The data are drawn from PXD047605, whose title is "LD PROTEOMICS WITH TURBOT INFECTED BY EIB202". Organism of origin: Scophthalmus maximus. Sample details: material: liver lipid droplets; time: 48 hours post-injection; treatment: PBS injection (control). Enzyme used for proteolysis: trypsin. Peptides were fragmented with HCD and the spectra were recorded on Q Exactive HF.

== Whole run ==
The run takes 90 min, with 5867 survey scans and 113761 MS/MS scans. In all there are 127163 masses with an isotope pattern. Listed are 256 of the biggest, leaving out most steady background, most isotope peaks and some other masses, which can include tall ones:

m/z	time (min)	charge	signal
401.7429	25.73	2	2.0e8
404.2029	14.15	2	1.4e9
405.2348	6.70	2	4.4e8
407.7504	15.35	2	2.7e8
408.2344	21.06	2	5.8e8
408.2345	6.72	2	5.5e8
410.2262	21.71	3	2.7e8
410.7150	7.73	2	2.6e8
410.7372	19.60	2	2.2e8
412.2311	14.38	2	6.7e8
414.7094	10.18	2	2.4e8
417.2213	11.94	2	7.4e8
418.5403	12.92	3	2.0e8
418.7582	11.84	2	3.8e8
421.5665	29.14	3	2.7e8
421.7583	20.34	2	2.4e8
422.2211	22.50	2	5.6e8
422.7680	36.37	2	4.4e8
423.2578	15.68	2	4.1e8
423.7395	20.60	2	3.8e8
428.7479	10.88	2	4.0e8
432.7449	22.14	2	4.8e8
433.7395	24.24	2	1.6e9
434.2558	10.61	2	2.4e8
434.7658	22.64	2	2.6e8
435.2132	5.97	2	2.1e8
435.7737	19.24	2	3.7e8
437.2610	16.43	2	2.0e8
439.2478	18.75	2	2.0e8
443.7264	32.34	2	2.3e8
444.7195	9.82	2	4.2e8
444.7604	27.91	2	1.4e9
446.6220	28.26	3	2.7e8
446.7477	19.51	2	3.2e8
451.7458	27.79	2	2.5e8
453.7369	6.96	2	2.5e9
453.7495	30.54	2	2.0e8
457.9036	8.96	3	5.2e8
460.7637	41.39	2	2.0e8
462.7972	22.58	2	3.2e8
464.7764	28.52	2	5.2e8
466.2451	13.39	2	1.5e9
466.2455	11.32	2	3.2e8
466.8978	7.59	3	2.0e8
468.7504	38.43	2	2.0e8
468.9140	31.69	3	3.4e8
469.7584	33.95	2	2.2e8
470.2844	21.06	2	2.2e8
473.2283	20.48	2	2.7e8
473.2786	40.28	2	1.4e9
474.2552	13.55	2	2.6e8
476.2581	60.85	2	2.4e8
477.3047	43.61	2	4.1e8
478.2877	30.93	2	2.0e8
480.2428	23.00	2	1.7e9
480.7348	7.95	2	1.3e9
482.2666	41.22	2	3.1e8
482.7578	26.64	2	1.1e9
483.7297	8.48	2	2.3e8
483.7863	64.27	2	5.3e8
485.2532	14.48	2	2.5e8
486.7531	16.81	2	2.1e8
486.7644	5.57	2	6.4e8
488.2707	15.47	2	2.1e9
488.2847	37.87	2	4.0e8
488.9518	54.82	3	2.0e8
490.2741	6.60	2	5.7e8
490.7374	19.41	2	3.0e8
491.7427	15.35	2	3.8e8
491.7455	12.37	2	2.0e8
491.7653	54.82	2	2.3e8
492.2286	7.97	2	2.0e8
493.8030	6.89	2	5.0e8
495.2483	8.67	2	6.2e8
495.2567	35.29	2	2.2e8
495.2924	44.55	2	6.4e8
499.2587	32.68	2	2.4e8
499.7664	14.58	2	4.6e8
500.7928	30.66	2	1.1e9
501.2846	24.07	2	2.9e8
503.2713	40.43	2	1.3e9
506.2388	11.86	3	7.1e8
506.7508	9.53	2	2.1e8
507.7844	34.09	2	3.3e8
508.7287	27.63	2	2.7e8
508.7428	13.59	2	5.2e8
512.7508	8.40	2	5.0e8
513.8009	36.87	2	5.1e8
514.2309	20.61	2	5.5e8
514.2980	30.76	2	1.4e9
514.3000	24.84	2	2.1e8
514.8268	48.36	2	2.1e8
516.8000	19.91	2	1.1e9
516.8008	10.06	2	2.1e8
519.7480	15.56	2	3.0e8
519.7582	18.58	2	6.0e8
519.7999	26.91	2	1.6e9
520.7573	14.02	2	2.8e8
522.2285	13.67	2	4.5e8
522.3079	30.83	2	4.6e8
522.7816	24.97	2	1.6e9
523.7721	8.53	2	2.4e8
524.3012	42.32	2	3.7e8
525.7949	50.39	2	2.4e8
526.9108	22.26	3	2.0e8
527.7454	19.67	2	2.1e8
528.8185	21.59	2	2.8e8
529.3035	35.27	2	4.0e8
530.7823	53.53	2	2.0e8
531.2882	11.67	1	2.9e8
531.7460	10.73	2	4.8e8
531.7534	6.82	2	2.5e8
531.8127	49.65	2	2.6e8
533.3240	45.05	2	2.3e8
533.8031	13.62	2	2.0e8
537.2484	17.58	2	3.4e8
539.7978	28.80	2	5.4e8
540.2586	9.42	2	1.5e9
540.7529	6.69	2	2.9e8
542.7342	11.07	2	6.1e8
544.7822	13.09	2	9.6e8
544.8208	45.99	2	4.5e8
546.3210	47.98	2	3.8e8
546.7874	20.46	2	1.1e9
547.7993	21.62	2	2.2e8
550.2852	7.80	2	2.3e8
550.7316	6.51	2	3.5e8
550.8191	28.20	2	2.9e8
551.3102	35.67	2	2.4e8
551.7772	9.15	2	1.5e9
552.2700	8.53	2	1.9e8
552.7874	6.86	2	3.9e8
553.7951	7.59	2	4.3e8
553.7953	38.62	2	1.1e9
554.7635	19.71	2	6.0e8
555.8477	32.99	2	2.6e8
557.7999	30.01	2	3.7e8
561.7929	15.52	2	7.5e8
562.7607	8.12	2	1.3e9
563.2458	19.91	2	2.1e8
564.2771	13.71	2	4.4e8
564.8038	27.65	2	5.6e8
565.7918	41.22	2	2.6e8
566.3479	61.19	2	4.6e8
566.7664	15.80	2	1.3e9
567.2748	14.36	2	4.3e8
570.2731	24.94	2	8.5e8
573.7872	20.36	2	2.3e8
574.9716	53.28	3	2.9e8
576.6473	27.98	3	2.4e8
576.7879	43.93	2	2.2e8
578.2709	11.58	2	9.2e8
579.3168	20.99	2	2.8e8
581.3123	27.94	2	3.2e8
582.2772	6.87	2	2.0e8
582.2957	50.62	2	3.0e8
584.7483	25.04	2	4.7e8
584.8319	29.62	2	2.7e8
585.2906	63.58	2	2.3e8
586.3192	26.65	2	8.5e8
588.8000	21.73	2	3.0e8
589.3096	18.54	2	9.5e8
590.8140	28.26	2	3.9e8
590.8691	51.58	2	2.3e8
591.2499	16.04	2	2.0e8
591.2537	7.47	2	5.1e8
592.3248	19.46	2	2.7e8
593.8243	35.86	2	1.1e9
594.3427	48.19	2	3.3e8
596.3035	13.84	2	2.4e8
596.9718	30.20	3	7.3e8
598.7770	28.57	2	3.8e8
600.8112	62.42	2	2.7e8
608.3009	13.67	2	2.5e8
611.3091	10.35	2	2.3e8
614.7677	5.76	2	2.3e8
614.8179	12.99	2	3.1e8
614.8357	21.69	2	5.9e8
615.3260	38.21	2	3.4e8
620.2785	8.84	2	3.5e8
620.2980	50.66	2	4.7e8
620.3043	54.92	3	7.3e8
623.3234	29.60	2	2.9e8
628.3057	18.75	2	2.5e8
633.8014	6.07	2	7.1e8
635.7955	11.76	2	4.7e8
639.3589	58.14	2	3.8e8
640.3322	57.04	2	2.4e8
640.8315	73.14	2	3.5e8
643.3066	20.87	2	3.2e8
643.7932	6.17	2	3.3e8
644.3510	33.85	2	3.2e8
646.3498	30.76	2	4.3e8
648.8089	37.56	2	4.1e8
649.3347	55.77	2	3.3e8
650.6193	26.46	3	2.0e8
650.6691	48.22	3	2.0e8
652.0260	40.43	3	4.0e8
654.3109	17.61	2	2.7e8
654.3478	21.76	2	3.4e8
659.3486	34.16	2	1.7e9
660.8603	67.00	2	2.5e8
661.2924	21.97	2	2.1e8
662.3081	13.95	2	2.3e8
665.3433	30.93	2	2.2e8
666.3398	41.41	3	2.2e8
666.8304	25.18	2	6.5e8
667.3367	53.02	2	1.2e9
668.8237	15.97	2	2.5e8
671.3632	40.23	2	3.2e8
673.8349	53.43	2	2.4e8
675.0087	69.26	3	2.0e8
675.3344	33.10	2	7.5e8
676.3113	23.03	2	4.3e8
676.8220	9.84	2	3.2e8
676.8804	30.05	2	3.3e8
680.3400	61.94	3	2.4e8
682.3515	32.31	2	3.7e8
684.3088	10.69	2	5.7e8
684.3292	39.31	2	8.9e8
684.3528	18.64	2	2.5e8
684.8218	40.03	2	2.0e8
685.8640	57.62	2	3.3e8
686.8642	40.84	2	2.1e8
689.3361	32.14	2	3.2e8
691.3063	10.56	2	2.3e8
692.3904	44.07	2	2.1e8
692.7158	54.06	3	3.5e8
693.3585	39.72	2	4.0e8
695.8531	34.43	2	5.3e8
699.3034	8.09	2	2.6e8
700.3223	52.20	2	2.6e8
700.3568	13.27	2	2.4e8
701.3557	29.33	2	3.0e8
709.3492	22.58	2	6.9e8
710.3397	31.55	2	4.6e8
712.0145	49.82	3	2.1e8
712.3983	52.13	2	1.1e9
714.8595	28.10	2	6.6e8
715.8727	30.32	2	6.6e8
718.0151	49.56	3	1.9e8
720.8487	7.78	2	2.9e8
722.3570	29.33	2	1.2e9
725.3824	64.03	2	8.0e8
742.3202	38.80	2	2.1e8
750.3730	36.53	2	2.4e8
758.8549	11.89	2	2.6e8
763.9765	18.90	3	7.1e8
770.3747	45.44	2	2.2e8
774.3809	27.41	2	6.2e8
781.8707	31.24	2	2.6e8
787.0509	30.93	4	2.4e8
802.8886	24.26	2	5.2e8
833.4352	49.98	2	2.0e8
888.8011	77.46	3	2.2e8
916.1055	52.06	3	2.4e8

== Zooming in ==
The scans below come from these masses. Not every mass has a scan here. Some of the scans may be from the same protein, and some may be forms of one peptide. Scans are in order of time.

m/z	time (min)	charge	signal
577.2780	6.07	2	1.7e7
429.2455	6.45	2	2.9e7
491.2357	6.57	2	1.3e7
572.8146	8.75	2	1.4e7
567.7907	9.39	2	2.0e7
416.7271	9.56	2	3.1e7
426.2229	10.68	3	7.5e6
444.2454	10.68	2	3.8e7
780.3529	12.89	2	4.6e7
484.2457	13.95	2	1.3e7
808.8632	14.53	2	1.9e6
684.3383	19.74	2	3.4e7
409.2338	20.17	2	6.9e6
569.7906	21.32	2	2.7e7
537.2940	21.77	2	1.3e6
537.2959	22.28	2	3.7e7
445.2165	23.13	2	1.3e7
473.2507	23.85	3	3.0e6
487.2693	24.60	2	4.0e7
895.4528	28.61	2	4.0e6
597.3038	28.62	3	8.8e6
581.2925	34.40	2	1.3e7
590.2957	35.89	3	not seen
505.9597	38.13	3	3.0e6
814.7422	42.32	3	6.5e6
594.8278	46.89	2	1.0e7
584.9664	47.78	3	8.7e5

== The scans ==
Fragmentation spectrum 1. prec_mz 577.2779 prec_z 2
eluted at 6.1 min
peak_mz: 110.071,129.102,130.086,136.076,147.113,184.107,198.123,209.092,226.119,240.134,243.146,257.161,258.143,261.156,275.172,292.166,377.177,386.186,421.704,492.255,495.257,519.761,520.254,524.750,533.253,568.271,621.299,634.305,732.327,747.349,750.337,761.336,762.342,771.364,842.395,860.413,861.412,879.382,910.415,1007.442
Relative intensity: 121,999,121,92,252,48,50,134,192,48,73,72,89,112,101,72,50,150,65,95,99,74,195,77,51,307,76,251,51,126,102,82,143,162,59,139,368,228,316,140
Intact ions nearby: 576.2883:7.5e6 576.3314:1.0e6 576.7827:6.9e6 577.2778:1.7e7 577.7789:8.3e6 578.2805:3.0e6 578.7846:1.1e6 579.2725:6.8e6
Ions assigned: 110.071 immonium H, 129.102 y1-H2O, 130.086 y1-NH3, 147.113 y1, 257.161 y2-H2O, 258.143 y2-NH3, 275.172 y2, 377.177 y6-H2O^2, 386.186 y6^2, 421.704 y7^2, 492.255 a5, 520.254 b5, 533.253 y4, 568.271 precursor-H2O^2, 621.299 b6, 634.305 y5, 732.327 b7-H2O, 750.337 b7, 771.364 y6, 842.395 y7, 879.382 b8, 1007.442 b9
Top hit: [-17.0265]-QSIAHTEEQK, 99%
Source protein: Putative desmoplakin (SMAX5B_006357, A0A2U9BJ22)

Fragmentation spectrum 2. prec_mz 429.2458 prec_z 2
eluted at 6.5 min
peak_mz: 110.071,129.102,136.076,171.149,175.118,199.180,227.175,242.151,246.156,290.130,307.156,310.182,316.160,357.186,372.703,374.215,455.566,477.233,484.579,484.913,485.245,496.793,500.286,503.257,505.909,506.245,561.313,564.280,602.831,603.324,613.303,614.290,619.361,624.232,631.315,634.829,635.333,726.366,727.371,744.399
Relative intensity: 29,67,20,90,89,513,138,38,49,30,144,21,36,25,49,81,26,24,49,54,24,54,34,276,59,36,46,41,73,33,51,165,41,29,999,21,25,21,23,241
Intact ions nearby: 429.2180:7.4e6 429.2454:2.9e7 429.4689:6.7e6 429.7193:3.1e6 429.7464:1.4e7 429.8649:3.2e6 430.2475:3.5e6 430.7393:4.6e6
Ions assigned: 175.118 y1, 199.180 a2, 227.175 b2, 242.151 int LQ, 246.156 y2, 307.156 y5-H2O^2, 316.160 y5^2, 357.186 y3-NH3, 372.703 y6^2, 374.215 y3, 485.245 y4-H2O, 503.257 y4, 613.303 y5-H2O, 614.290 y5-NH3, 631.315 y5, 727.371 y6-NH3, 744.399 y6
Top hit: LLQEQAR, 99%
Source protein: Putative desmoplakin (SMAX5B_006357, A0A2U9BJ22)

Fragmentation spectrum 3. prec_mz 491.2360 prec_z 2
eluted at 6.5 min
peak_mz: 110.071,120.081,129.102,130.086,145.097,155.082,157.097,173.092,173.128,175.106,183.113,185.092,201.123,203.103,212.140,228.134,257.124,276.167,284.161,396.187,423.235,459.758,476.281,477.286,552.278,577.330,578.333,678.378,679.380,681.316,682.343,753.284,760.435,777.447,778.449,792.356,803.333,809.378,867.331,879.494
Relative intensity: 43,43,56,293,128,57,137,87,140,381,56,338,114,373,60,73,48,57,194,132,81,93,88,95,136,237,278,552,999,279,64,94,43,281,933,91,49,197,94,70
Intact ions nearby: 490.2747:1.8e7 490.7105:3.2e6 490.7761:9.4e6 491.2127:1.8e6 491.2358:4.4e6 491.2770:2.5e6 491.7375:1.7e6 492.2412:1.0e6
Ions assigned: 120.081 immonium F, 145.097 a2, 155.082 b2-H2O, 173.092 b2, 276.167 y2, 396.187 y6-H2O^2, 423.235 y3, 552.278 y4, 681.316 y5, 792.356 y6-NH3, 809.378 y6
Top hit: ATQEEFTR, 99%
Source protein: Putative desmoplakin (SMAX5B_006357, A0A2U9BJ22)
Probable second peptide in the scan: TTVTTTTVR/2 at m/z 490.27, with 203.103 b2, 476.281 y4, 577.330 y5, 678.378 y6, 777.447 y7

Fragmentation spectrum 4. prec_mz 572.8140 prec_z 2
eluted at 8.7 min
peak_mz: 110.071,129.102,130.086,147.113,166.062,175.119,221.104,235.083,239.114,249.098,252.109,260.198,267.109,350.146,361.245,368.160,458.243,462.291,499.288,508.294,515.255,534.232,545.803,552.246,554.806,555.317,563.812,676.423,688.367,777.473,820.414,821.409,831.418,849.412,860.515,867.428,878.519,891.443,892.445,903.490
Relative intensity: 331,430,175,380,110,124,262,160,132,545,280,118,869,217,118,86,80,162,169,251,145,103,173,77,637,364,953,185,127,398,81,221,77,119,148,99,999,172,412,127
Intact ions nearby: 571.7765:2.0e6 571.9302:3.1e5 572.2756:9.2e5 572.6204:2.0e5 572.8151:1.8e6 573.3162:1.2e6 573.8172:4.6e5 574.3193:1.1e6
Ions assigned: 110.071 immonium H, 129.102 y1-H2O, 130.086 y1-NH3, 147.113 y1, 239.114 a2, 249.098 b2-H2O, 260.198 y2, 267.109 b2, 350.146 b3-H2O, 361.245 y3, 368.160 b3, 462.291 y4, 499.288 y9-H2O^2, 508.294 y9^2, 552.246 b5-H2O, 563.812 precursor-H2O^2, 676.423 y6, 777.473 y7, 860.515 y8-H2O, 867.428 b8-H2O, 878.519 y8
Top hit: EHTTTITTLK, 99%
Source protein: Putative desmoplakin (SMAX5B_006357, A0A2U9BJ22)

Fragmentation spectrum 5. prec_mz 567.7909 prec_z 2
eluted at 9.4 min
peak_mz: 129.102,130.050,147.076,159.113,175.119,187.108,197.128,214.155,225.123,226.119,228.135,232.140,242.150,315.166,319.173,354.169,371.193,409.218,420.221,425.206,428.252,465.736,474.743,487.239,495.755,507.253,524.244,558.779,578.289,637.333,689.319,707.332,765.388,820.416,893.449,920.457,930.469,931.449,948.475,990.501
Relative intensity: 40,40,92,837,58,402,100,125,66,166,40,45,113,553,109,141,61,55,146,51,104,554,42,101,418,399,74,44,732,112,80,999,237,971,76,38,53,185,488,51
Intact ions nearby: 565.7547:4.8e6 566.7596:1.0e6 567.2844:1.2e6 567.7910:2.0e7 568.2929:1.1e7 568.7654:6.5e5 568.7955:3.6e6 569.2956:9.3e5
Ions assigned: 159.113 a2, 175.119 y1, 187.108 b2, 214.155 int QL-CO, 228.135 int VQ, 232.140 y2, 242.150 int QL, 315.166 b3, 319.173 y3, 354.169 y7^2, 371.193 int QLE, 420.221 y4, 428.252 b4, 465.736 y9-H2O^2, 474.743 y9^2, 507.253 y5, 578.289 y6, 689.319 y7-H2O, 707.332 y7, 820.416 y8, 930.469 y9-H2O, 931.449 y9-NH3, 948.475 y9
Top hit: SVQLEASTSGR, 99%
Source protein: Putative desmoplakin (SMAX5B_006357, A0A2U9BJ22)

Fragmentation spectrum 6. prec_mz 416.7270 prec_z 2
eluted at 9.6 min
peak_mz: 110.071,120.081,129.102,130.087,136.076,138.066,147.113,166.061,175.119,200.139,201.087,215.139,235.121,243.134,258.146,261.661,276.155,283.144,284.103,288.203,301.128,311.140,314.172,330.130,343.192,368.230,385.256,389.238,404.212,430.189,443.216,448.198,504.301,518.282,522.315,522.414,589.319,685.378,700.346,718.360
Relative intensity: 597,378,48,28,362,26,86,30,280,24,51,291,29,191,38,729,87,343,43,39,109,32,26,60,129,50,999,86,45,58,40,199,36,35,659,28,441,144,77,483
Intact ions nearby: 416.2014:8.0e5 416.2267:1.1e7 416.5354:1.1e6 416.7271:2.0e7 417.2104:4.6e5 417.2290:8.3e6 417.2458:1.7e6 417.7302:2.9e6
Ions assigned: 129.102 y1-H2O, 130.087 y1-NH3, 147.113 y1, 215.139 a2, 243.134 b2, 258.146 y2-H2O, 276.155 y2, 314.172 b3, 330.130 int EAE, 389.238 y3, 443.216 b4, 518.282 y4, 589.319 y5, 700.346 y6-H2O, 718.360 y6
Top hit: IEAELEK picked at isotope +1, 99%
Source protein: Putative desmoplakin (SMAX5B_006357, A0A2U9BJ22)

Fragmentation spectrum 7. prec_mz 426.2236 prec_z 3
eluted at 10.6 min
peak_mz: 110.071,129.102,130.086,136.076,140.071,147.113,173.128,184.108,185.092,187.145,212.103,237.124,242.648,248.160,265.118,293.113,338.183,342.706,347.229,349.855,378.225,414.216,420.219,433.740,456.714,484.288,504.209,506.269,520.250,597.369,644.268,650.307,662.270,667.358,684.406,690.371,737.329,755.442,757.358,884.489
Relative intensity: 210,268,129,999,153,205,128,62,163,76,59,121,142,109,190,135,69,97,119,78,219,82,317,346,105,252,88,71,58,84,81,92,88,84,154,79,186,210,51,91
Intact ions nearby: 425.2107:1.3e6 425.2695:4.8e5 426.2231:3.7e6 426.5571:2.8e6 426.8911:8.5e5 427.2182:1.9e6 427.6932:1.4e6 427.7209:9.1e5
Ions assigned: 110.071 immonium H, 129.102 y1-H2O, 130.086 y1-NH3, 136.076 immonium Y, 147.113 y1, 212.103 b2-H2O, 237.124 int TY-CO, 242.648 y4^2, 248.160 y2, 265.118 int TY, 293.113 int YE, 338.183 int SIH, 342.706 y6^2, 347.229 y3, 349.855 y9^3, 378.225 y7^2, 420.219 precursor-H2O^3, 433.740 y8-H2O^2, 456.714 b8-H2O^2, 484.288 y4, 504.209 b4-H2O, 597.369 y5, 684.406 y6, 755.442 y7, 884.489 y8
Top hit: QTYEASIHVTK, 99%
Source protein: Putative desmoplakin (SMAX5B_006357, A0A2U9BJ22)

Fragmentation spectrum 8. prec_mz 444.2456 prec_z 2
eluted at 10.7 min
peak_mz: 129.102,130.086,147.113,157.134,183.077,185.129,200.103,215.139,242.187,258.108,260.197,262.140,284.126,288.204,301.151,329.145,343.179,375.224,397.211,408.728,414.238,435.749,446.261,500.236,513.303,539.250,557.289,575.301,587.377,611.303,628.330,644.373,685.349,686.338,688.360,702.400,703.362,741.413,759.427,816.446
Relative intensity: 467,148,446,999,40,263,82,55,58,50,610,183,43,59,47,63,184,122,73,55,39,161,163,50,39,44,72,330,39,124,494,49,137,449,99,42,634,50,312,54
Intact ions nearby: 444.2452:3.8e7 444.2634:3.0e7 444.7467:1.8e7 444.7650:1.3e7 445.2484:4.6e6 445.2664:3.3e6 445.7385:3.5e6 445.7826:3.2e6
Ions assigned: 129.102 y1-H2O, 130.086 y1-NH3, 147.113 y1, 157.134 a2, 185.129 b2, 258.108 int QE, 262.140 y2, 329.145 int QEA, 343.179 y6-H2O^2, 375.224 y3, 408.728 y7^2, 446.261 y4, 557.289 y5-H2O, 575.301 y5, 685.349 y6-H2O, 686.338 y6-NH3, 703.362 y6, 816.446 y7
Top hit: ALQEALDK, 99%
Source protein: Putative desmoplakin (SMAX5B_006357, A0A2U9BJ22)

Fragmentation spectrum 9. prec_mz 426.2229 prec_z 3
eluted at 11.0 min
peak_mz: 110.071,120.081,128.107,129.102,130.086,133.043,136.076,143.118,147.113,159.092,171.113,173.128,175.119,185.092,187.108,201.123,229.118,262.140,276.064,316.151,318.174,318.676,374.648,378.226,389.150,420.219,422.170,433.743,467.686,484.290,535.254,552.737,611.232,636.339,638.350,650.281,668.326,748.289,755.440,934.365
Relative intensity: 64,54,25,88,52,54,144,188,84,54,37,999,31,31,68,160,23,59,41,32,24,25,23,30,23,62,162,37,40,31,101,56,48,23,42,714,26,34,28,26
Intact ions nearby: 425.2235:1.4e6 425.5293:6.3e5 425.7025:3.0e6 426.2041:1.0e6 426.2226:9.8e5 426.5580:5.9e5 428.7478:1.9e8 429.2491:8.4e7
Same precursor as scan 7 and at about the same time. Recurring here: scan 7's y1, y4, y7 and y7^2.
Ions assigned: 110.071 immonium H, 129.102 y1-H2O, 130.086 y1-NH3, 136.076 immonium Y, 147.113 y1, 378.226 y7^2, 420.219 precursor-H2O^3, 433.743 y8-H2O^2, 484.290 y4, 755.440 y7
Top hit: QTYEASIHVTK, 90%
Source protein: Putative desmoplakin (SMAX5B_006357, A0A2U9BJ22)
Probable second peptide in the scan: SIDIC[+57.0215]DK/2 at m/z 425.70, with 201.123 b2, 262.140 y2, 316.151 b3, 422.170 y3, 535.254 y4, 650.281 y5

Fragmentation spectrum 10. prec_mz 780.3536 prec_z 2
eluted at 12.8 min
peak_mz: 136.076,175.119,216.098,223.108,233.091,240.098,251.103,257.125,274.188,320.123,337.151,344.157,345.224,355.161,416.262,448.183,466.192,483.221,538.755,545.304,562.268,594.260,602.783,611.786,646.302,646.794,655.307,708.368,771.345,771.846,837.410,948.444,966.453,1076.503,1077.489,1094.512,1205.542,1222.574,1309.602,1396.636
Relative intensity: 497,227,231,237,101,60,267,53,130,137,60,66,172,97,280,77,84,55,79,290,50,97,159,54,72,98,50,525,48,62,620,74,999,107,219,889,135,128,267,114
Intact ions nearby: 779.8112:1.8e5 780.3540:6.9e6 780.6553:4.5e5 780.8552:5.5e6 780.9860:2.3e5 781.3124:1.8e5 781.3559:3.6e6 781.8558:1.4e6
Ions assigned: 136.076 immonium Y, 175.119 y1, 216.098 int SQ, 223.108 a2, 233.091 b2-H2O, 251.103 b2, 257.125 int QQ, 274.188 y2, 320.123 b3-H2O, 344.157 int SQQ, 345.224 y3, 416.262 y4, 448.183 b4-H2O, 466.192 b4, 538.755 y9-H2O^2, 545.304 y5, 602.783 y10-H2O^2, 611.786 y10^2, 646.302 y11-H2O^2, 646.794 y11-NH3^2, 655.307 y11^2, 708.368 y6, 771.345 precursor-H2O^2, 771.846 precursor-NH3^2, 837.410 y7, 948.444 y8-H2O, 966.453 y8, 1076.503 y9-H2O, 1077.489 y9-NH3, 1094.512 y9, 1205.542 y10-NH3, 1222.574 y10, 1309.602 y11, 1396.636 y12
Top hit: YSSQQEEYEAAVR, 99%
Source protein: Putative desmoplakin (SMAX5B_006357, A0A2U9BJ22)

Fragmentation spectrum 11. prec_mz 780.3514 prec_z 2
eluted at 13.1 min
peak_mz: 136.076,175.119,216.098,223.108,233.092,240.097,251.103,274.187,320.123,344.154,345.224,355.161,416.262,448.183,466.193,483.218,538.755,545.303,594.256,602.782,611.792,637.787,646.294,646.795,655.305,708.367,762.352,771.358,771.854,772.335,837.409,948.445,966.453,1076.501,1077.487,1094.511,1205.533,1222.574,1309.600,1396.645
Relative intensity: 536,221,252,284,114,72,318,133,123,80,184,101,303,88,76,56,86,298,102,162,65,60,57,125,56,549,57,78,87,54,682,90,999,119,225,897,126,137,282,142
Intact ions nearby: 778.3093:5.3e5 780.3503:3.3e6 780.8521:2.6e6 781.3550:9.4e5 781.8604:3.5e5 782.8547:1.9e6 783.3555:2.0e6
The same precursor as scan 10 and at about the same time. Recurring here: scan 10's y7, y8, y9, y10, y10^2, y11, y11^2 and y12.
Ions assigned: 136.076 immonium Y, 175.119 y1, 216.098 int SQ, 223.108 a2, 233.092 b2-H2O, 251.103 b2, 274.187 y2, 320.123 b3-H2O, 344.154 int SQQ, 345.224 y3, 416.262 y4, 448.183 b4-H2O, 466.193 b4, 538.755 y9-H2O^2, 545.303 y5, 594.256 b5, 602.782 y10-H2O^2, 611.792 y10^2, 646.294 y11-H2O^2, 646.795 y11-NH3^2, 655.305 y11^2, 708.367 y6, 837.409 y7, 948.445 y8-H2O, 966.453 y8, 1076.501 y9-H2O, 1077.487 y9-NH3, 1094.511 y9, 1205.533 y10-NH3, 1222.574 y10, 1309.600 y11, 1396.645 y12
Top hit: YSSQQEEYEAAVR, 99%
Source protein: Putative desmoplakin (SMAX5B_006357, A0A2U9BJ22)

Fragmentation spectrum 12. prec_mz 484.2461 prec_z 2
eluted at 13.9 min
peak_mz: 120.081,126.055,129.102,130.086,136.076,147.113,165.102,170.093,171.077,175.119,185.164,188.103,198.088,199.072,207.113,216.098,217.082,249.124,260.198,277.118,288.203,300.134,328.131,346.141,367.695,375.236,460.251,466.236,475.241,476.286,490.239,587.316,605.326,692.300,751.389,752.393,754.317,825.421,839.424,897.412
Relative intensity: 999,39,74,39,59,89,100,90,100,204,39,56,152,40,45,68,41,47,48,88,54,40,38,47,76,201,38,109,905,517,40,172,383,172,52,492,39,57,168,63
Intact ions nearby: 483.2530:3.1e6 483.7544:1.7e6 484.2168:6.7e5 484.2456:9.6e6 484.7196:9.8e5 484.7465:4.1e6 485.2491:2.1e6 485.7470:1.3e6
Ions assigned: 120.081 immonium F, 175.119 y1, 188.103 a2, 198.088 b2-H2O, 199.072 b2-NH3, 216.098 b2, 249.124 int FE-CO, 277.118 int FE, 288.203 y2, 346.141 b3-NH3, 367.695 y6-H2O^2, 375.236 y3, 475.241 precursor-H2O^2, 476.286 y4, 587.316 y5-H2O, 605.326 y5, 752.393 y6, 839.424 y7
Top hit: QSFETSIR, 99%
Source protein: Putative desmoplakin (SMAX5B_006357, A0A2U9BJ22)

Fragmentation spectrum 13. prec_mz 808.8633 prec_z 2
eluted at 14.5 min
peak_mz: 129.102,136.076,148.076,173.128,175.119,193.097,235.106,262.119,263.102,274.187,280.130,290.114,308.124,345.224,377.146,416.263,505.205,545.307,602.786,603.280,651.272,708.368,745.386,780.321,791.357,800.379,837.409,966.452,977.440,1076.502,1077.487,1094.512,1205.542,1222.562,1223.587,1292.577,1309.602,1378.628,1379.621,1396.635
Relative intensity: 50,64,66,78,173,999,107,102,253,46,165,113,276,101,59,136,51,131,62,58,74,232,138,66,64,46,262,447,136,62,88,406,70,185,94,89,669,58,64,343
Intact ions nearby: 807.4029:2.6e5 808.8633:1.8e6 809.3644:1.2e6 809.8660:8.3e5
Against scan 10, the neutral mass is about 57.02 Da heavier. Shared peaks include scan 10's y5, y6, y7, y8, y9, y10, y11 and y12. Moved by the same mass: scan 10's b2 to 308.124.
Ions assigned: 136.076 immonium Y, 175.119 y1, 193.097 a1, 274.187 y2, 280.130 a2, 290.114 b2-H2O, 308.124 b2, 345.224 y3, 377.146 b3-H2O, 416.263 y4, 505.205 b4-H2O, 545.307 y5, 602.786 y10-H2O^2, 603.280 y10-NH3^2, 651.272 b5, 708.368 y6, 780.321 b6, 837.409 y7, 966.452 y8, 1076.502 y9-H2O, 1077.487 y9-NH3, 1094.512 y9, 1205.542 y10-NH3, 1222.562 y10, 1292.577 y11-NH3, 1309.602 y11, 1378.628 y12-H2O, 1379.621 y12-NH3, 1396.635 y12
Top hit: [+57.0215]-YSSQQEEYEAAVR, 80%
Source protein: Putative desmoplakin (SMAX5B_006357, A0A2U9BJ22), if the peptide is right

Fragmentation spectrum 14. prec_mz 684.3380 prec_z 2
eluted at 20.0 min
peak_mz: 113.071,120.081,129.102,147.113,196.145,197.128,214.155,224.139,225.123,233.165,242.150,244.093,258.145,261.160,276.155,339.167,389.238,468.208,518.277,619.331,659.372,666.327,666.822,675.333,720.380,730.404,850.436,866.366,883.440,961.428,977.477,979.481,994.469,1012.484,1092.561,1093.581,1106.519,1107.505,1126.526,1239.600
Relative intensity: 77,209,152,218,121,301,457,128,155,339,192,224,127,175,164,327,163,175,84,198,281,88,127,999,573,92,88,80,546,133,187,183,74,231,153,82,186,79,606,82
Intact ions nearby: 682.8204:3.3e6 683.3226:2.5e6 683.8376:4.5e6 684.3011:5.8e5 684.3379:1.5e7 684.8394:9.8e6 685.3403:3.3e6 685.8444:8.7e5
Ions assigned: 129.102 y1-H2O, 147.113 y1, 214.155 a2, 224.139 b2-H2O, 225.123 b2-NH3, 242.150 b2, 244.093 int NE, 258.145 y2-H2O, 276.155 y2, 339.167 b3-NH3, 389.238 y3, 468.208 b4-NH3, 518.277 y4, 619.331 y5, 675.333 precursor-H2O^2, 720.380 y6, 883.440 y7, 961.428 b8-H2O, 994.469 y8-H2O, 1012.484 y8, 1126.526 y9, 1239.600 y10
Top hit: QLNEYTTEIEK, 99%
Source protein: Putative desmoplakin (SMAX5B_006357, A0A2U9BJ22)

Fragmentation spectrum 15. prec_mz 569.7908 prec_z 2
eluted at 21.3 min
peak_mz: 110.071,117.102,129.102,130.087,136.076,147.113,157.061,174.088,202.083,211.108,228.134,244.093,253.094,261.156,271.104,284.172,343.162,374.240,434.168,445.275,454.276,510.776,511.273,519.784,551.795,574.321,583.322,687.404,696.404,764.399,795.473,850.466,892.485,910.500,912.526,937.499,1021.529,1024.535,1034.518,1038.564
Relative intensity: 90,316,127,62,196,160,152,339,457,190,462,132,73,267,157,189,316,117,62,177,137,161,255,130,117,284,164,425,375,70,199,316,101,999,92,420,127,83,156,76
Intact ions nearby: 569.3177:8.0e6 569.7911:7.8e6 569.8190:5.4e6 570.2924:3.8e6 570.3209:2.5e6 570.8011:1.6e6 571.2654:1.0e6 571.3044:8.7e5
Ions assigned: 129.102 y1-H2O, 130.087 y1-NH3, 136.076 immonium Y, 147.113 y1, 174.088 a2, 202.083 b2, 261.156 y2, 271.104 b3-H2O, 374.240 y3, 434.168 b4-H2O, 445.275 y4, 574.321 y5, 687.404 y6, 850.466 y7, 937.499 y8, 1024.535 y9
Top hit: NSSYLEAINK, 99%
Source protein: Putative desmoplakin (SMAX5B_006357, A0A2U9BJ22)
Probable second peptide in the scan: VQDVLEGLHK/2 at m/z 569.32, with 228.134 b2, 284.172 y2, 343.162 b3, 454.276 y4, 583.322 y5, 696.404 y6, 795.473 y7, 910.500 y8, 1038.564 y9

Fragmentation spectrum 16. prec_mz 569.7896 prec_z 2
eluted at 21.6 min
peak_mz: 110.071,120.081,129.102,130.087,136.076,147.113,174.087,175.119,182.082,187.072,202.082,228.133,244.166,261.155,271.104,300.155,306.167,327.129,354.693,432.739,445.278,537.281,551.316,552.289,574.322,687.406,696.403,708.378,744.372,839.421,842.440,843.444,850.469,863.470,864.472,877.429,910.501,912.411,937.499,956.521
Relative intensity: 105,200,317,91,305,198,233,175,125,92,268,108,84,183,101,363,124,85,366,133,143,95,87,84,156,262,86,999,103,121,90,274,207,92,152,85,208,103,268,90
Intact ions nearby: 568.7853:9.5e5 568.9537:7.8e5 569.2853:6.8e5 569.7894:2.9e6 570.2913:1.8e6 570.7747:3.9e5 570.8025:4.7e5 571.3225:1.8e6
The same precursor as scan 15 and at about the same time. Recurring here: that scan's b2, y1, y2, y4, y5, y6, y7 and y8.
Ions assigned: 129.102 y1-H2O, 130.087 y1-NH3, 136.076 immonium Y, 147.113 y1, 174.087 a2, 202.082 b2, 261.155 y2, 271.104 b3-H2O, 445.278 y4, 574.322 y5, 687.406 y6, 850.469 y7, 937.499 y8
Top hit: NSSYLEAINK, 99%
Source protein: Putative desmoplakin (SMAX5B_006357, A0A2U9BJ22)

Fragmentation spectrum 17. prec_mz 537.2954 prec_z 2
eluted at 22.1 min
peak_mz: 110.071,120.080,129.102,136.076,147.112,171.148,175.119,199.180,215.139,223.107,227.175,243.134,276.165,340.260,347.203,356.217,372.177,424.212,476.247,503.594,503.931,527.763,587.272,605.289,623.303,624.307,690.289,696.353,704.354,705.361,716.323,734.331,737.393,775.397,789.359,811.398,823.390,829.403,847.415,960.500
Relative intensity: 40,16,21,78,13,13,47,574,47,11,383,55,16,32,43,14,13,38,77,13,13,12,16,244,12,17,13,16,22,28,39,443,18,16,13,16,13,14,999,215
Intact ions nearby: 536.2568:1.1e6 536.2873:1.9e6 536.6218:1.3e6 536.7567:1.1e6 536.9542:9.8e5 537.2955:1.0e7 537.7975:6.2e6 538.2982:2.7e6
Ions assigned: 175.119 y1, 199.180 a2, 215.139 int LE-CO, 227.175 b2, 243.134 int LE, 276.165 y2, 340.260 b3, 347.203 y3, 356.217 int LLE, 372.177 int LEE, 424.212 y7^2, 476.247 y4, 605.289 y5, 716.323 y6-H2O, 734.331 y6, 829.403 y7-H2O, 847.415 y7, 960.500 y8
Top hit: ILLEEEATR, 99%
Source protein: Putative desmoplakin (SMAX5B_006357, A0A2U9BJ22)

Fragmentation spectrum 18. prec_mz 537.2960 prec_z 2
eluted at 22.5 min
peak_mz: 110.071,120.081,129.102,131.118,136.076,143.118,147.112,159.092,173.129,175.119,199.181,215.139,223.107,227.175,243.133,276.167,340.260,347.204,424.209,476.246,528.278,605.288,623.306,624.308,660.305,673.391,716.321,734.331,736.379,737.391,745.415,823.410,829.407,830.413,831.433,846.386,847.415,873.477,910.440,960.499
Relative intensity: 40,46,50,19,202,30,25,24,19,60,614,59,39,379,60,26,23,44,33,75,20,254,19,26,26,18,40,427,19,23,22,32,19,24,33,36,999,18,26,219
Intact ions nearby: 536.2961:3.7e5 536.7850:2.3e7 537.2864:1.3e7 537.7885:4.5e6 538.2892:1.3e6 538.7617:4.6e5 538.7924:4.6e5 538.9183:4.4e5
The same precursor as scan 17 and at about the same time. The peaks in common include that scan's y2, y3, y4, y5, y6, y7, y7^2 and y8.
Ions assigned: 175.119 y1, 199.181 a2, 215.139 int LE-CO, 227.175 b2, 243.133 int LE, 276.167 y2, 340.260 b3, 347.204 y3, 424.209 y7^2, 476.246 y4, 605.288 y5, 716.321 y6-H2O, 734.331 y6, 829.407 y7-H2O, 847.415 y7, 960.499 y8
Top hit: ILLEEEATR, 99%
Source protein: Putative desmoplakin (SMAX5B_006357, A0A2U9BJ22)

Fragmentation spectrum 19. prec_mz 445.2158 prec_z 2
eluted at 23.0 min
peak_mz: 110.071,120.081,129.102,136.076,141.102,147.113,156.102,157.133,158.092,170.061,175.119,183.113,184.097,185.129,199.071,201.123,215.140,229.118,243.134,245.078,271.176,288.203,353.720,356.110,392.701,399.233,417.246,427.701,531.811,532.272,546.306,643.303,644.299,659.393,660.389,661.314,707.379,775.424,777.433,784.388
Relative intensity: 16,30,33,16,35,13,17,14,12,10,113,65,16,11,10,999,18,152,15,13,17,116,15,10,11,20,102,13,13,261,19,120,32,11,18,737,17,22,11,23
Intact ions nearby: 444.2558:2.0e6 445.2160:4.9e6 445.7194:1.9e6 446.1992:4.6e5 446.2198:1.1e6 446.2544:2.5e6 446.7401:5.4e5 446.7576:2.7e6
Ions assigned: 158.092 y1-NH3, 175.119 y1, 201.123 a2, 215.140 int LE-CO, 229.118 b2, 243.134 int LE, 245.078 int ED, 271.176 y2-NH3, 288.203 y2, 399.233 y3-H2O, 417.246 y3, 532.272 y4, 643.303 y5-H2O, 661.314 y5
Top hit: DLEDELR, 98%
Source protein: Putative desmoplakin (SMAX5B_006357, A0A2U9BJ22)

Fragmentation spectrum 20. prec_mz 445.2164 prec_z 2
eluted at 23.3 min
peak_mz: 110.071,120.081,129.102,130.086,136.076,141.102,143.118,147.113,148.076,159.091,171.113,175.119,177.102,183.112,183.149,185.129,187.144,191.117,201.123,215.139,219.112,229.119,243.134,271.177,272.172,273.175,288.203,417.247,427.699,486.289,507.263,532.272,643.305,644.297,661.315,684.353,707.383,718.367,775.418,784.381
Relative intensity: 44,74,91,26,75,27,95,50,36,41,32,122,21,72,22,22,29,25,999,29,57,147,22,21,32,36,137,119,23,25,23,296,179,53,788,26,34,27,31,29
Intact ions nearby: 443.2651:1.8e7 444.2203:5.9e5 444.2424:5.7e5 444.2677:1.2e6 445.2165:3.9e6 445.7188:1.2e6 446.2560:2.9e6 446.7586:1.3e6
The same precursor as scan 19 and at about the same time. Recurring here: scan 19's b2, y1, y2, y3, y4 and y5.
Ions assigned: 175.119 y1, 201.123 a2, 215.139 int LE-CO, 229.119 b2, 243.134 int LE, 271.177 y2-NH3, 288.203 y2, 417.247 y3, 532.272 y4, 643.305 y5-H2O, 661.315 y5
Top hit: DLEDELR, 98%
Source protein: Putative desmoplakin (SMAX5B_006357, A0A2U9BJ22)

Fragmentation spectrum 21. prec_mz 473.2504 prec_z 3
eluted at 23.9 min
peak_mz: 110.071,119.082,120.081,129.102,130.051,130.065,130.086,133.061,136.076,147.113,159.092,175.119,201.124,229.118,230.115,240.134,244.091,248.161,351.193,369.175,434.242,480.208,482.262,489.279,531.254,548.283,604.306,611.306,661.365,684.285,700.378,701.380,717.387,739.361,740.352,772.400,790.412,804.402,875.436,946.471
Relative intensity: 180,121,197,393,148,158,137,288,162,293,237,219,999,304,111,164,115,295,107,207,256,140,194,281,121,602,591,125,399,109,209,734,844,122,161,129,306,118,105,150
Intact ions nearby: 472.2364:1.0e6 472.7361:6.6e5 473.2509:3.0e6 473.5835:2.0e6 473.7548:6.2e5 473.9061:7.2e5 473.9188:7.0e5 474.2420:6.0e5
Ions assigned: 120.081 b2-H2O^2, 129.102 y1-H2O, 130.086 y1-NH3, 147.113 y1, 159.092 immonium W, 240.134 b2-NH3, 248.161 y2, 369.175 b3-NH3, 434.242 y3, 482.262 b4-NH3, 531.254 y4-NH3, 548.283 y4, 611.306 b5-NH3, 661.365 y5, 739.361 b6-H2O, 740.352 b6-NH3, 772.400 y6-H2O, 790.412 y6
Top hit: QKELEELNWTK, 99%
Source protein: Putative desmoplakin (SMAX5B_006357, A0A2U9BJ22)

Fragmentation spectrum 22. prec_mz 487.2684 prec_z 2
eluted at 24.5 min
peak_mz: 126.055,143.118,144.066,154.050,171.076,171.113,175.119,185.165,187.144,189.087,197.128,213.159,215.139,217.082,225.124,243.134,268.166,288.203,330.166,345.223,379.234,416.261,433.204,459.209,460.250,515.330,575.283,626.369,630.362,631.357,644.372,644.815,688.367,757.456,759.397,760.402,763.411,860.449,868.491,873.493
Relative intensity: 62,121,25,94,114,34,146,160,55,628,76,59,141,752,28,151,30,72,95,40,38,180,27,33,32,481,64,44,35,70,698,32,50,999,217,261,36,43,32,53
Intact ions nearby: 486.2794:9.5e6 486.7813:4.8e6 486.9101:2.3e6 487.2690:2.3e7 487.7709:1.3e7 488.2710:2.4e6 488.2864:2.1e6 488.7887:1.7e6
Ions assigned: 175.119 y1, 189.087 a2, 215.139 int EL-CO, 217.082 b2, 225.124 int EL-H2O, 243.134 int EL, 288.203 y2, 330.166 b3, 379.234 y6^2, 416.261 y3, 459.209 b4, 515.330 y4, 644.372 y5, 757.456 y6, 868.491 y7-H2O
Top hit: SELEVQLR, 95%
Source protein: Putative desmoplakin (SMAX5B_006357, A0A2U9BJ22)

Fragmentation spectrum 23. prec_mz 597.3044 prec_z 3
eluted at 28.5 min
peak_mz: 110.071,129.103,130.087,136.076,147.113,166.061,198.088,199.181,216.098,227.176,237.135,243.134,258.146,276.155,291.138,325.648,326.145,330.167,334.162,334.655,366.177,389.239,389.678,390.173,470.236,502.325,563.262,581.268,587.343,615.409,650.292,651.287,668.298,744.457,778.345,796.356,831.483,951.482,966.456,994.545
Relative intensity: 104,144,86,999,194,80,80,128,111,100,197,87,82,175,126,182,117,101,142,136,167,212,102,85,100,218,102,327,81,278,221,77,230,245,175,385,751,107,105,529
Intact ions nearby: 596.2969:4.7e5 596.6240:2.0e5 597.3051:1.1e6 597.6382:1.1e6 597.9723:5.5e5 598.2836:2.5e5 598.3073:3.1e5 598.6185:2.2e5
Ions assigned: 110.071 immonium H, 129.103 y1-H2O, 130.087 y1-NH3, 136.076 immonium Y, 147.113 y1, 198.088 int SQ-H2O, 199.181 int LL-CO, 216.098 int SQ, 227.176 int LL, 237.135 b2, 243.134 int EL, 258.146 y2-H2O, 276.155 y2, 291.138 b5^2, 325.648 b6-H2O^2, 326.145 b6-NH3^2, 330.167 int SEL, 334.655 b6^2, 366.177 b3, 389.239 y3, 389.678 b7-H2O^2, 390.173 b7-NH3^2, 502.325 y4, 563.262 b5-H2O, 581.268 b5, 615.409 y5, 650.292 b6-H2O, 668.298 b6, 744.457 y6, 778.345 b7-H2O, 796.356 b7, 831.483 y7, 994.545 y8
Top hit: VHESQSQYSELLLEK, 99%
Source protein: Putative desmoplakin (SMAX5B_006357, A0A2U9BJ22)

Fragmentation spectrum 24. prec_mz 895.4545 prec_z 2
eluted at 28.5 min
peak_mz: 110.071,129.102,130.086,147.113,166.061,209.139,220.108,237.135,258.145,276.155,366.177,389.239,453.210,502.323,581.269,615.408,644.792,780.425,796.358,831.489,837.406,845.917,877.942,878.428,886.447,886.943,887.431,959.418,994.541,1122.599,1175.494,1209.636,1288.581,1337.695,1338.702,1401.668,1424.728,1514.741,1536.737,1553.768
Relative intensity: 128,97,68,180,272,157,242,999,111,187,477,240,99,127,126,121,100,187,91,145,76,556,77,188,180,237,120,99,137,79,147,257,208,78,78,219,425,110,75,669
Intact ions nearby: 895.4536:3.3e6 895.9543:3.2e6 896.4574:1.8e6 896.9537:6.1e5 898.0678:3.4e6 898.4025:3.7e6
The same neutral mass as scan 23, in a different charge state and at about the same time. Shared peaks include scan 23's b7, y1, y2, y3, y4, y5, y7 and y8.
Ions assigned: 110.071 immonium H, 129.102 y1-H2O, 130.086 y1-NH3, 147.113 y1, 209.139 a2, 237.135 b2, 258.145 y2-H2O, 276.155 y2, 366.177 b3, 389.239 y3, 453.210 b4, 502.323 y4, 581.269 b5, 615.408 y5, 644.792 b11^2, 796.358 b7, 831.489 y7, 837.406 y14-NH3^2, 845.917 y14^2, 886.447 precursor-H2O^2, 886.943 precursor-NH3^2, 959.418 b8, 994.541 y8, 1122.599 y9, 1175.494 b10, 1209.636 y10, 1288.581 b11, 1337.695 y11, 1338.702 y11 M+1, 1401.668 b12, 1424.728 y12, 1514.741 b13, 1536.737 y13-NH3, 1553.768 y13
Top hit: VHESQSQYSELLLEK, 99%
Source protein: Putative desmoplakin (SMAX5B_006357, A0A2U9BJ22)

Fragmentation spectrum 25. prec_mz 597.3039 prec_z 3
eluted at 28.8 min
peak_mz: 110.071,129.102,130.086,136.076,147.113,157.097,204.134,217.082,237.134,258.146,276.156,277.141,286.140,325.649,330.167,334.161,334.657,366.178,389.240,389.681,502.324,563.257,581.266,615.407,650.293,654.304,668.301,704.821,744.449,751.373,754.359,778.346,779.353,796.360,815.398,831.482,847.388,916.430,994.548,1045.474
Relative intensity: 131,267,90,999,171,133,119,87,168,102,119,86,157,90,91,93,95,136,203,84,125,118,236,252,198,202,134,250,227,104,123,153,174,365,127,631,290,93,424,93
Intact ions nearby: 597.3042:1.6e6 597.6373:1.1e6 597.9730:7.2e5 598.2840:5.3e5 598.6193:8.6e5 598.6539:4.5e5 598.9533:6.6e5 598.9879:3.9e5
Same precursor as scan 23 and at about the same time. Shared peaks include scan 23's y1, y2, y3, y4, y5, y6, y7 and y8.
Ions assigned: 110.071 immonium H, 129.102 y1-H2O, 130.086 y1-NH3, 136.076 immonium Y, 147.113 y1, 217.082 int ES, 237.134 b2, 258.146 y2-H2O, 276.156 y2, 325.649 b6-H2O^2, 330.167 int SEL, 334.657 b6^2, 366.178 b3, 389.240 y3, 389.681 b7-H2O^2, 502.324 y4, 563.257 b5-H2O, 581.266 b5, 615.407 y5, 650.293 b6-H2O, 668.301 b6, 744.449 y6, 778.346 b7-H2O, 796.360 b7, 831.482 y7, 994.548 y8
Top hit: VHESQSQYSELLLEK, 99%
Source protein: Putative desmoplakin (SMAX5B_006357, A0A2U9BJ22)

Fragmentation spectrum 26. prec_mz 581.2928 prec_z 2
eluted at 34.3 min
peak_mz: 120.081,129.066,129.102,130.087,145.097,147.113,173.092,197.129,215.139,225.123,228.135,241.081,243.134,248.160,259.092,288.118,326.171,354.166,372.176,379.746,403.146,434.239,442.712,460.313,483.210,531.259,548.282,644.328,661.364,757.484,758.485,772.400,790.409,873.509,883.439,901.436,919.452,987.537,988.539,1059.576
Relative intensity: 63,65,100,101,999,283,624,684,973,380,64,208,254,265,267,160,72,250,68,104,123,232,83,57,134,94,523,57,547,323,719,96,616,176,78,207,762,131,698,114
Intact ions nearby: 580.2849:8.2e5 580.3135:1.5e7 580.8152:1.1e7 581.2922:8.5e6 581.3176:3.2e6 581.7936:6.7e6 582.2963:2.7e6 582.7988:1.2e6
Compared with scan 21, the neutral mass is about 256.16 Da lighter. The peaks in common include scan 21's y1, y2, y3, y4, y5 and y6.
Ions assigned: 129.102 y1-H2O, 130.087 y1-NH3, 147.113 y1, 215.139 a2, 225.123 b2-H2O, 228.135 int LN, 241.081 int EE-H2O, 243.134 b2, 248.160 y2, 259.092 int EE, 354.166 b3-H2O, 372.176 b3, 434.239 y3, 483.210 b4-H2O, 531.259 y4-NH3, 548.282 y4, 661.364 y5, 772.400 y6-H2O, 790.409 y6, 901.436 y7-H2O, 919.452 y7
Top hit: ELEELNWTK, 99%
Source protein: Putative desmoplakin (SMAX5B_006357, A0A2U9BJ22)

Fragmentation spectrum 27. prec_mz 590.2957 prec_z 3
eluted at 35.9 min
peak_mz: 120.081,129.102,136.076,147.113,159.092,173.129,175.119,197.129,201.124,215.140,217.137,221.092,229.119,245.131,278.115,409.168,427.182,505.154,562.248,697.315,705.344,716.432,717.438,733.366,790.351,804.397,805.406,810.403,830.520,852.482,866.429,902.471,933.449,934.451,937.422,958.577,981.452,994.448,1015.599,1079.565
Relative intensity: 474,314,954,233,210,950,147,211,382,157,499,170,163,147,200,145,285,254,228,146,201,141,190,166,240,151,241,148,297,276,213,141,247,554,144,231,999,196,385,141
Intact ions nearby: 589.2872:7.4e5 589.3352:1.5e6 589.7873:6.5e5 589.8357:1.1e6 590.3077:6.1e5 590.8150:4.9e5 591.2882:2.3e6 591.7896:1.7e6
Ions assigned: 120.081 immonium F, 129.102 y1-H2O, 147.113 y1, 705.344 y6, 933.449 b8-H2O, 934.451 b8-NH3
Top hit: QISM[+15.9949]LTFNLDEEGKK, 60%
Source protein: Putative desmoplakin (SMAX5B_006357, A0A2U9BJ22), if the peptide is right

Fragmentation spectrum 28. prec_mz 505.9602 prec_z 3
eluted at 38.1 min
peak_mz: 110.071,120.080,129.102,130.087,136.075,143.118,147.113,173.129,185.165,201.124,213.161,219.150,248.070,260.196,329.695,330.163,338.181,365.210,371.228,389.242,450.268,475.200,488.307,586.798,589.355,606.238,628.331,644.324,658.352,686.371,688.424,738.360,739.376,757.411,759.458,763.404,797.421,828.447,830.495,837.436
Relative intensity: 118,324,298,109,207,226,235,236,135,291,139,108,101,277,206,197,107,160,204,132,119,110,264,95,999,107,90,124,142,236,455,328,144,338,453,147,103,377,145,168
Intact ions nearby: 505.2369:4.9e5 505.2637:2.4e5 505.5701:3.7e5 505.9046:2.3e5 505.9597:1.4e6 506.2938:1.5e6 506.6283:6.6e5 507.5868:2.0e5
Ions assigned: 129.102 y1-H2O, 130.087 y1-NH3, 147.113 y1, 173.129 a2, 201.124 b2, 260.196 y2, 371.228 y3-H2O, 389.242 y3, 488.307 y4, 589.355 y5, 686.371 b6, 688.424 y6, 757.411 b7, 759.458 y7, 828.447 b8, 830.495 y8
Top hit: VTKDELAAVTVELK, 99%
Source protein: Putative desmoplakin (SMAX5B_006357, A0A2U9BJ22)
Probable second peptide in the scan: SC[+57.0215]INMAVC[+57.0215]QGFVK/3 at m/z 505.24, with 248.070 b2, 450.268 y4, 475.200 b4, 606.238 b5, 738.360 y6

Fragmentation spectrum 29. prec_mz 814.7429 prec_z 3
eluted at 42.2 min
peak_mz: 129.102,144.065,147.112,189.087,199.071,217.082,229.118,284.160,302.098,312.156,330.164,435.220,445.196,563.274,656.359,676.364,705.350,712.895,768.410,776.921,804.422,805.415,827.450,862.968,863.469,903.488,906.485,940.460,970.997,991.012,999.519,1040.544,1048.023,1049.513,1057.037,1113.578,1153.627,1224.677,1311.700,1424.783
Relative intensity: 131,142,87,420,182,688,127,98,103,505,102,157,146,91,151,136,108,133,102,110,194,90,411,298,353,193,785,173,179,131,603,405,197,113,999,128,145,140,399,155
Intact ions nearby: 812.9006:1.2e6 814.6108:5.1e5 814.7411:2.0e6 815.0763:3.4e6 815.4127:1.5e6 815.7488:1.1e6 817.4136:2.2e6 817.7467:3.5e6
Ions assigned: 129.102 y1-H2O, 147.112 y1, 189.087 a2, 199.071 b2-H2O, 217.082 b2, 229.118 int ID, 302.098 int DGE, 312.156 b3-H2O, 330.164 b3, 435.220 y4, 445.196 b4, 563.274 y5, 656.359 y12^2, 676.364 y6, 712.895 y13^2, 768.410 y14-NH3^2, 776.921 y14^2, 804.422 y7, 827.450 y15^2, 862.968 y16^2, 863.469 y16^2 M+1, 903.488 y8, 906.485 y17^2, 940.460 b18^2, 970.997 y18^2, 991.012 y19-NH3^2, 999.519 y19^2, 1040.544 y9, 1048.023 b20^2, 1057.037 y20^2, 1113.578 y21^2, 1153.627 y10, 1224.677 y11, 1311.700 y12, 1424.783 y13
Top hit: DTIDGESATQISALHVQLQSSNK, 99%
Source protein: Putative desmoplakin (SMAX5B_006357, A0A2U9BJ22)

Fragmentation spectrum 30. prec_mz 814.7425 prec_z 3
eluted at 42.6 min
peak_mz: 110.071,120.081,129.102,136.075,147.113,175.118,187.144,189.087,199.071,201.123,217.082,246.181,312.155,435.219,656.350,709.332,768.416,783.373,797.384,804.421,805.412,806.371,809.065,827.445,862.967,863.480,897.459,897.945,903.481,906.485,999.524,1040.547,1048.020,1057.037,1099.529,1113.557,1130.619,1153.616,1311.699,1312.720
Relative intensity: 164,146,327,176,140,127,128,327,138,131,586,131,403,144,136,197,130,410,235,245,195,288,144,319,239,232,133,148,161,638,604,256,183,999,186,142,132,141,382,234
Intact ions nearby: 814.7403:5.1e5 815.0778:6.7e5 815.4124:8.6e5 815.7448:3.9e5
Same precursor as scan 29 and at about the same time. The peaks in common include that scan's y12, y12^2, y15^2, y16^2, y17^2, y19^2, y20^2 and y21^2.
Ions assigned: 110.071 immonium H, 129.102 y1-H2O, 147.113 y1, 189.087 a2, 199.071 b2-H2O, 201.123 int IS, 217.082 b2, 312.155 b3-H2O, 435.219 y4, 656.350 y12^2, 768.416 y14-NH3^2, 804.421 y7, 809.065 precursor-NH3^3, 827.445 y15^2, 862.967 y16^2, 903.481 y8, 906.485 y17^2, 999.524 y19^2, 1040.547 y9, 1048.020 b20^2, 1057.037 y20^2, 1113.557 y21^2, 1153.616 y10, 1311.699 y12
Top hit: DTIDGESATQISALHVQLQSSNK, 99%
Source protein: Putative desmoplakin (SMAX5B_006357, A0A2U9BJ22)

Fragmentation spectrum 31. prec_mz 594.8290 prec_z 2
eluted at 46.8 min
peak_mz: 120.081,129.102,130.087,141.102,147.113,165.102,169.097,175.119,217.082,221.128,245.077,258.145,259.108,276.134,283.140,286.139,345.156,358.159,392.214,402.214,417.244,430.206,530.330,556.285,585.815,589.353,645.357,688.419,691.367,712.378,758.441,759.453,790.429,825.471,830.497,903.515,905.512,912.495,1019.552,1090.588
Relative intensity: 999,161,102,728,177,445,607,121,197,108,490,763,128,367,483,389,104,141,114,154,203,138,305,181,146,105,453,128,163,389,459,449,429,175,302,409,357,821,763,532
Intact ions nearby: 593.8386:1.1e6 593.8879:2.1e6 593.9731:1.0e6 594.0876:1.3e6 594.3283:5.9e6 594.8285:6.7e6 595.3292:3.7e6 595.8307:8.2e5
Ions assigned: 129.102 y1-H2O, 130.087 y1-NH3, 147.113 y1, 217.082 a2, 245.077 b2, 358.159 b3, 585.815 precursor-NH3^2, 589.353 y5, 688.419 y6, 759.453 y7, 830.497 y8
Top hit: DELAAVTVELK picked at isotope +1, 98%
Source protein: Putative desmoplakin (SMAX5B_006357, A0A2U9BJ22)
Probable second peptide in the scan: PANFLDLGGGVK/2 at m/z 594.32, with 169.097 b2, 283.140 b3, 417.244 y5, 430.206 b4, 530.330 y6, 645.357 y7, 758.441 y8, 905.512 y9, 1019.552 y10, 1090.588 y11

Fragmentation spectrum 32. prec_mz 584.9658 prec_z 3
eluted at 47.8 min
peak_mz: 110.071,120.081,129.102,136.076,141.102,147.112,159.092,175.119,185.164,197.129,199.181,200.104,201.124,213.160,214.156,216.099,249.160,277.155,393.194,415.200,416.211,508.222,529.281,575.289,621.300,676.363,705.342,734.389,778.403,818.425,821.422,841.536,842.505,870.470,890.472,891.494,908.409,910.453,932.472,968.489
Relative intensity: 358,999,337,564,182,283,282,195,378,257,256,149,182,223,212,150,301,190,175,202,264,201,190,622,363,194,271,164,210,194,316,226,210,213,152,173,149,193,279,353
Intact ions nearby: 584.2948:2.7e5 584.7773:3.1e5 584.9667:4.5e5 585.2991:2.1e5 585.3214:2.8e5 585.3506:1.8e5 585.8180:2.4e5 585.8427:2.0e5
Ions assigned: 120.081 immonium F, 129.102 y1-H2O, 147.112 y1, 214.156 a2, 705.342 y6, 818.425 y7, 821.422 b7, 932.472 y8
Top hit: QISMLTFNLDEEGKK, 90%
Source protein: Putative desmoplakin (SMAX5B_006357, A0A2U9BJ22)
Probable second peptide in the scan: QAFSLIDMSR/2 at m/z 584.29, with 175.119 y1, 200.104 b2, 393.194 y3, 508.222 y4, 621.300 y5, 734.389 y6, 968.489 y8

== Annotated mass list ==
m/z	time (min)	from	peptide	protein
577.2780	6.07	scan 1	[-17.0265]-QSIAHTEEQK	Putative desmoplakin (A0A2U9BJ22)
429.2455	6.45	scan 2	LLQEQAR	Putative desmoplakin (A0A2U9BJ22)
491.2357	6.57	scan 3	ATQEEFTR	Putative desmoplakin (A0A2U9BJ22)
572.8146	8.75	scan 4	EHTTTITTLK	Putative desmoplakin (A0A2U9BJ22)
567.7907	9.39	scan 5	SVQLEASTSGR	Putative desmoplakin (A0A2U9BJ22)
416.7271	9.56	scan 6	IEAELEK picked at isotope +1	Putative desmoplakin (A0A2U9BJ22)
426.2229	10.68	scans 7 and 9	QTYEASIHVTK	Putative desmoplakin (A0A2U9BJ22)
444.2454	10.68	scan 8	ALQEALDK	Putative desmoplakin (A0A2U9BJ22)
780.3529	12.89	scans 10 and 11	YSSQQEEYEAAVR	Putative desmoplakin (A0A2U9BJ22)
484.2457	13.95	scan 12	QSFETSIR	Putative desmoplakin (A0A2U9BJ22)
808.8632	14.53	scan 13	[+57.0215]-YSSQQEEYEAAVR (uncertain)	Putative desmoplakin (A0A2U9BJ22), if the peptide is right
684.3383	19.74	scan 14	QLNEYTTEIEK	Putative desmoplakin (A0A2U9BJ22)
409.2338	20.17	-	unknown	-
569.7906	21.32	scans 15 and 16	NSSYLEAINK	Putative desmoplakin (A0A2U9BJ22)
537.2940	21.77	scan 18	ILLEEEATR	Putative desmoplakin (A0A2U9BJ22)
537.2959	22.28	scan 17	ILLEEEATR	Putative desmoplakin (A0A2U9BJ22)
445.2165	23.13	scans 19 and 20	DLEDELR	Putative desmoplakin (A0A2U9BJ22)
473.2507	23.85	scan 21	QKELEELNWTK	Putative desmoplakin (A0A2U9BJ22)
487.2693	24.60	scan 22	SELEVQLR	Putative desmoplakin (A0A2U9BJ22)
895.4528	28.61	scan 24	VHESQSQYSELLLEK	Putative desmoplakin (A0A2U9BJ22)
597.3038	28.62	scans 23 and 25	VHESQSQYSELLLEK	Putative desmoplakin (A0A2U9BJ22)
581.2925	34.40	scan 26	ELEELNWTK	Putative desmoplakin (A0A2U9BJ22)
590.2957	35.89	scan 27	QISM[+15.9949]LTFNLDEEGKK (uncertain)	Putative desmoplakin (A0A2U9BJ22), if the peptide is right
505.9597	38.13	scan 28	VTKDELAAVTVELK	Putative desmoplakin (A0A2U9BJ22)
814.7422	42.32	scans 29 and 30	DTIDGESATQISALHVQLQSSNK	Putative desmoplakin (A0A2U9BJ22)
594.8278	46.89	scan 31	DELAAVTVELK picked at isotope +1	Putative desmoplakin (A0A2U9BJ22)
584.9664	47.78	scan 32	QISMLTFNLDEEGKK	Putative desmoplakin (A0A2U9BJ22)

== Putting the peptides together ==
- Scans 1, 2, 3, 4, 5, 6, 7, 8, 9, 10, 11, 12, 14, 15, 16, 17, 18, 19, 20, 21, 22, 23, 24, 25, 26, 28, 29, 30, 31 and 32: 22 peptides of Putative desmoplakin (SMAX5B_006357, A0A2U9BJ22). These scans cover residues 1095-1107, 1110-1120, 1139-1147, 1171-1181, 1211-1217, 1221-1230, 1252-1259, 1285-1299, 1321-1330, 1386-1393, 1397-1403, 1410-1430, 1438-1445, 1452-1465, 1471-1477, 1498-1508, 1542-1564 and 1593-1615 of its 2662 residues. Scans 13 and 27 may belong here too.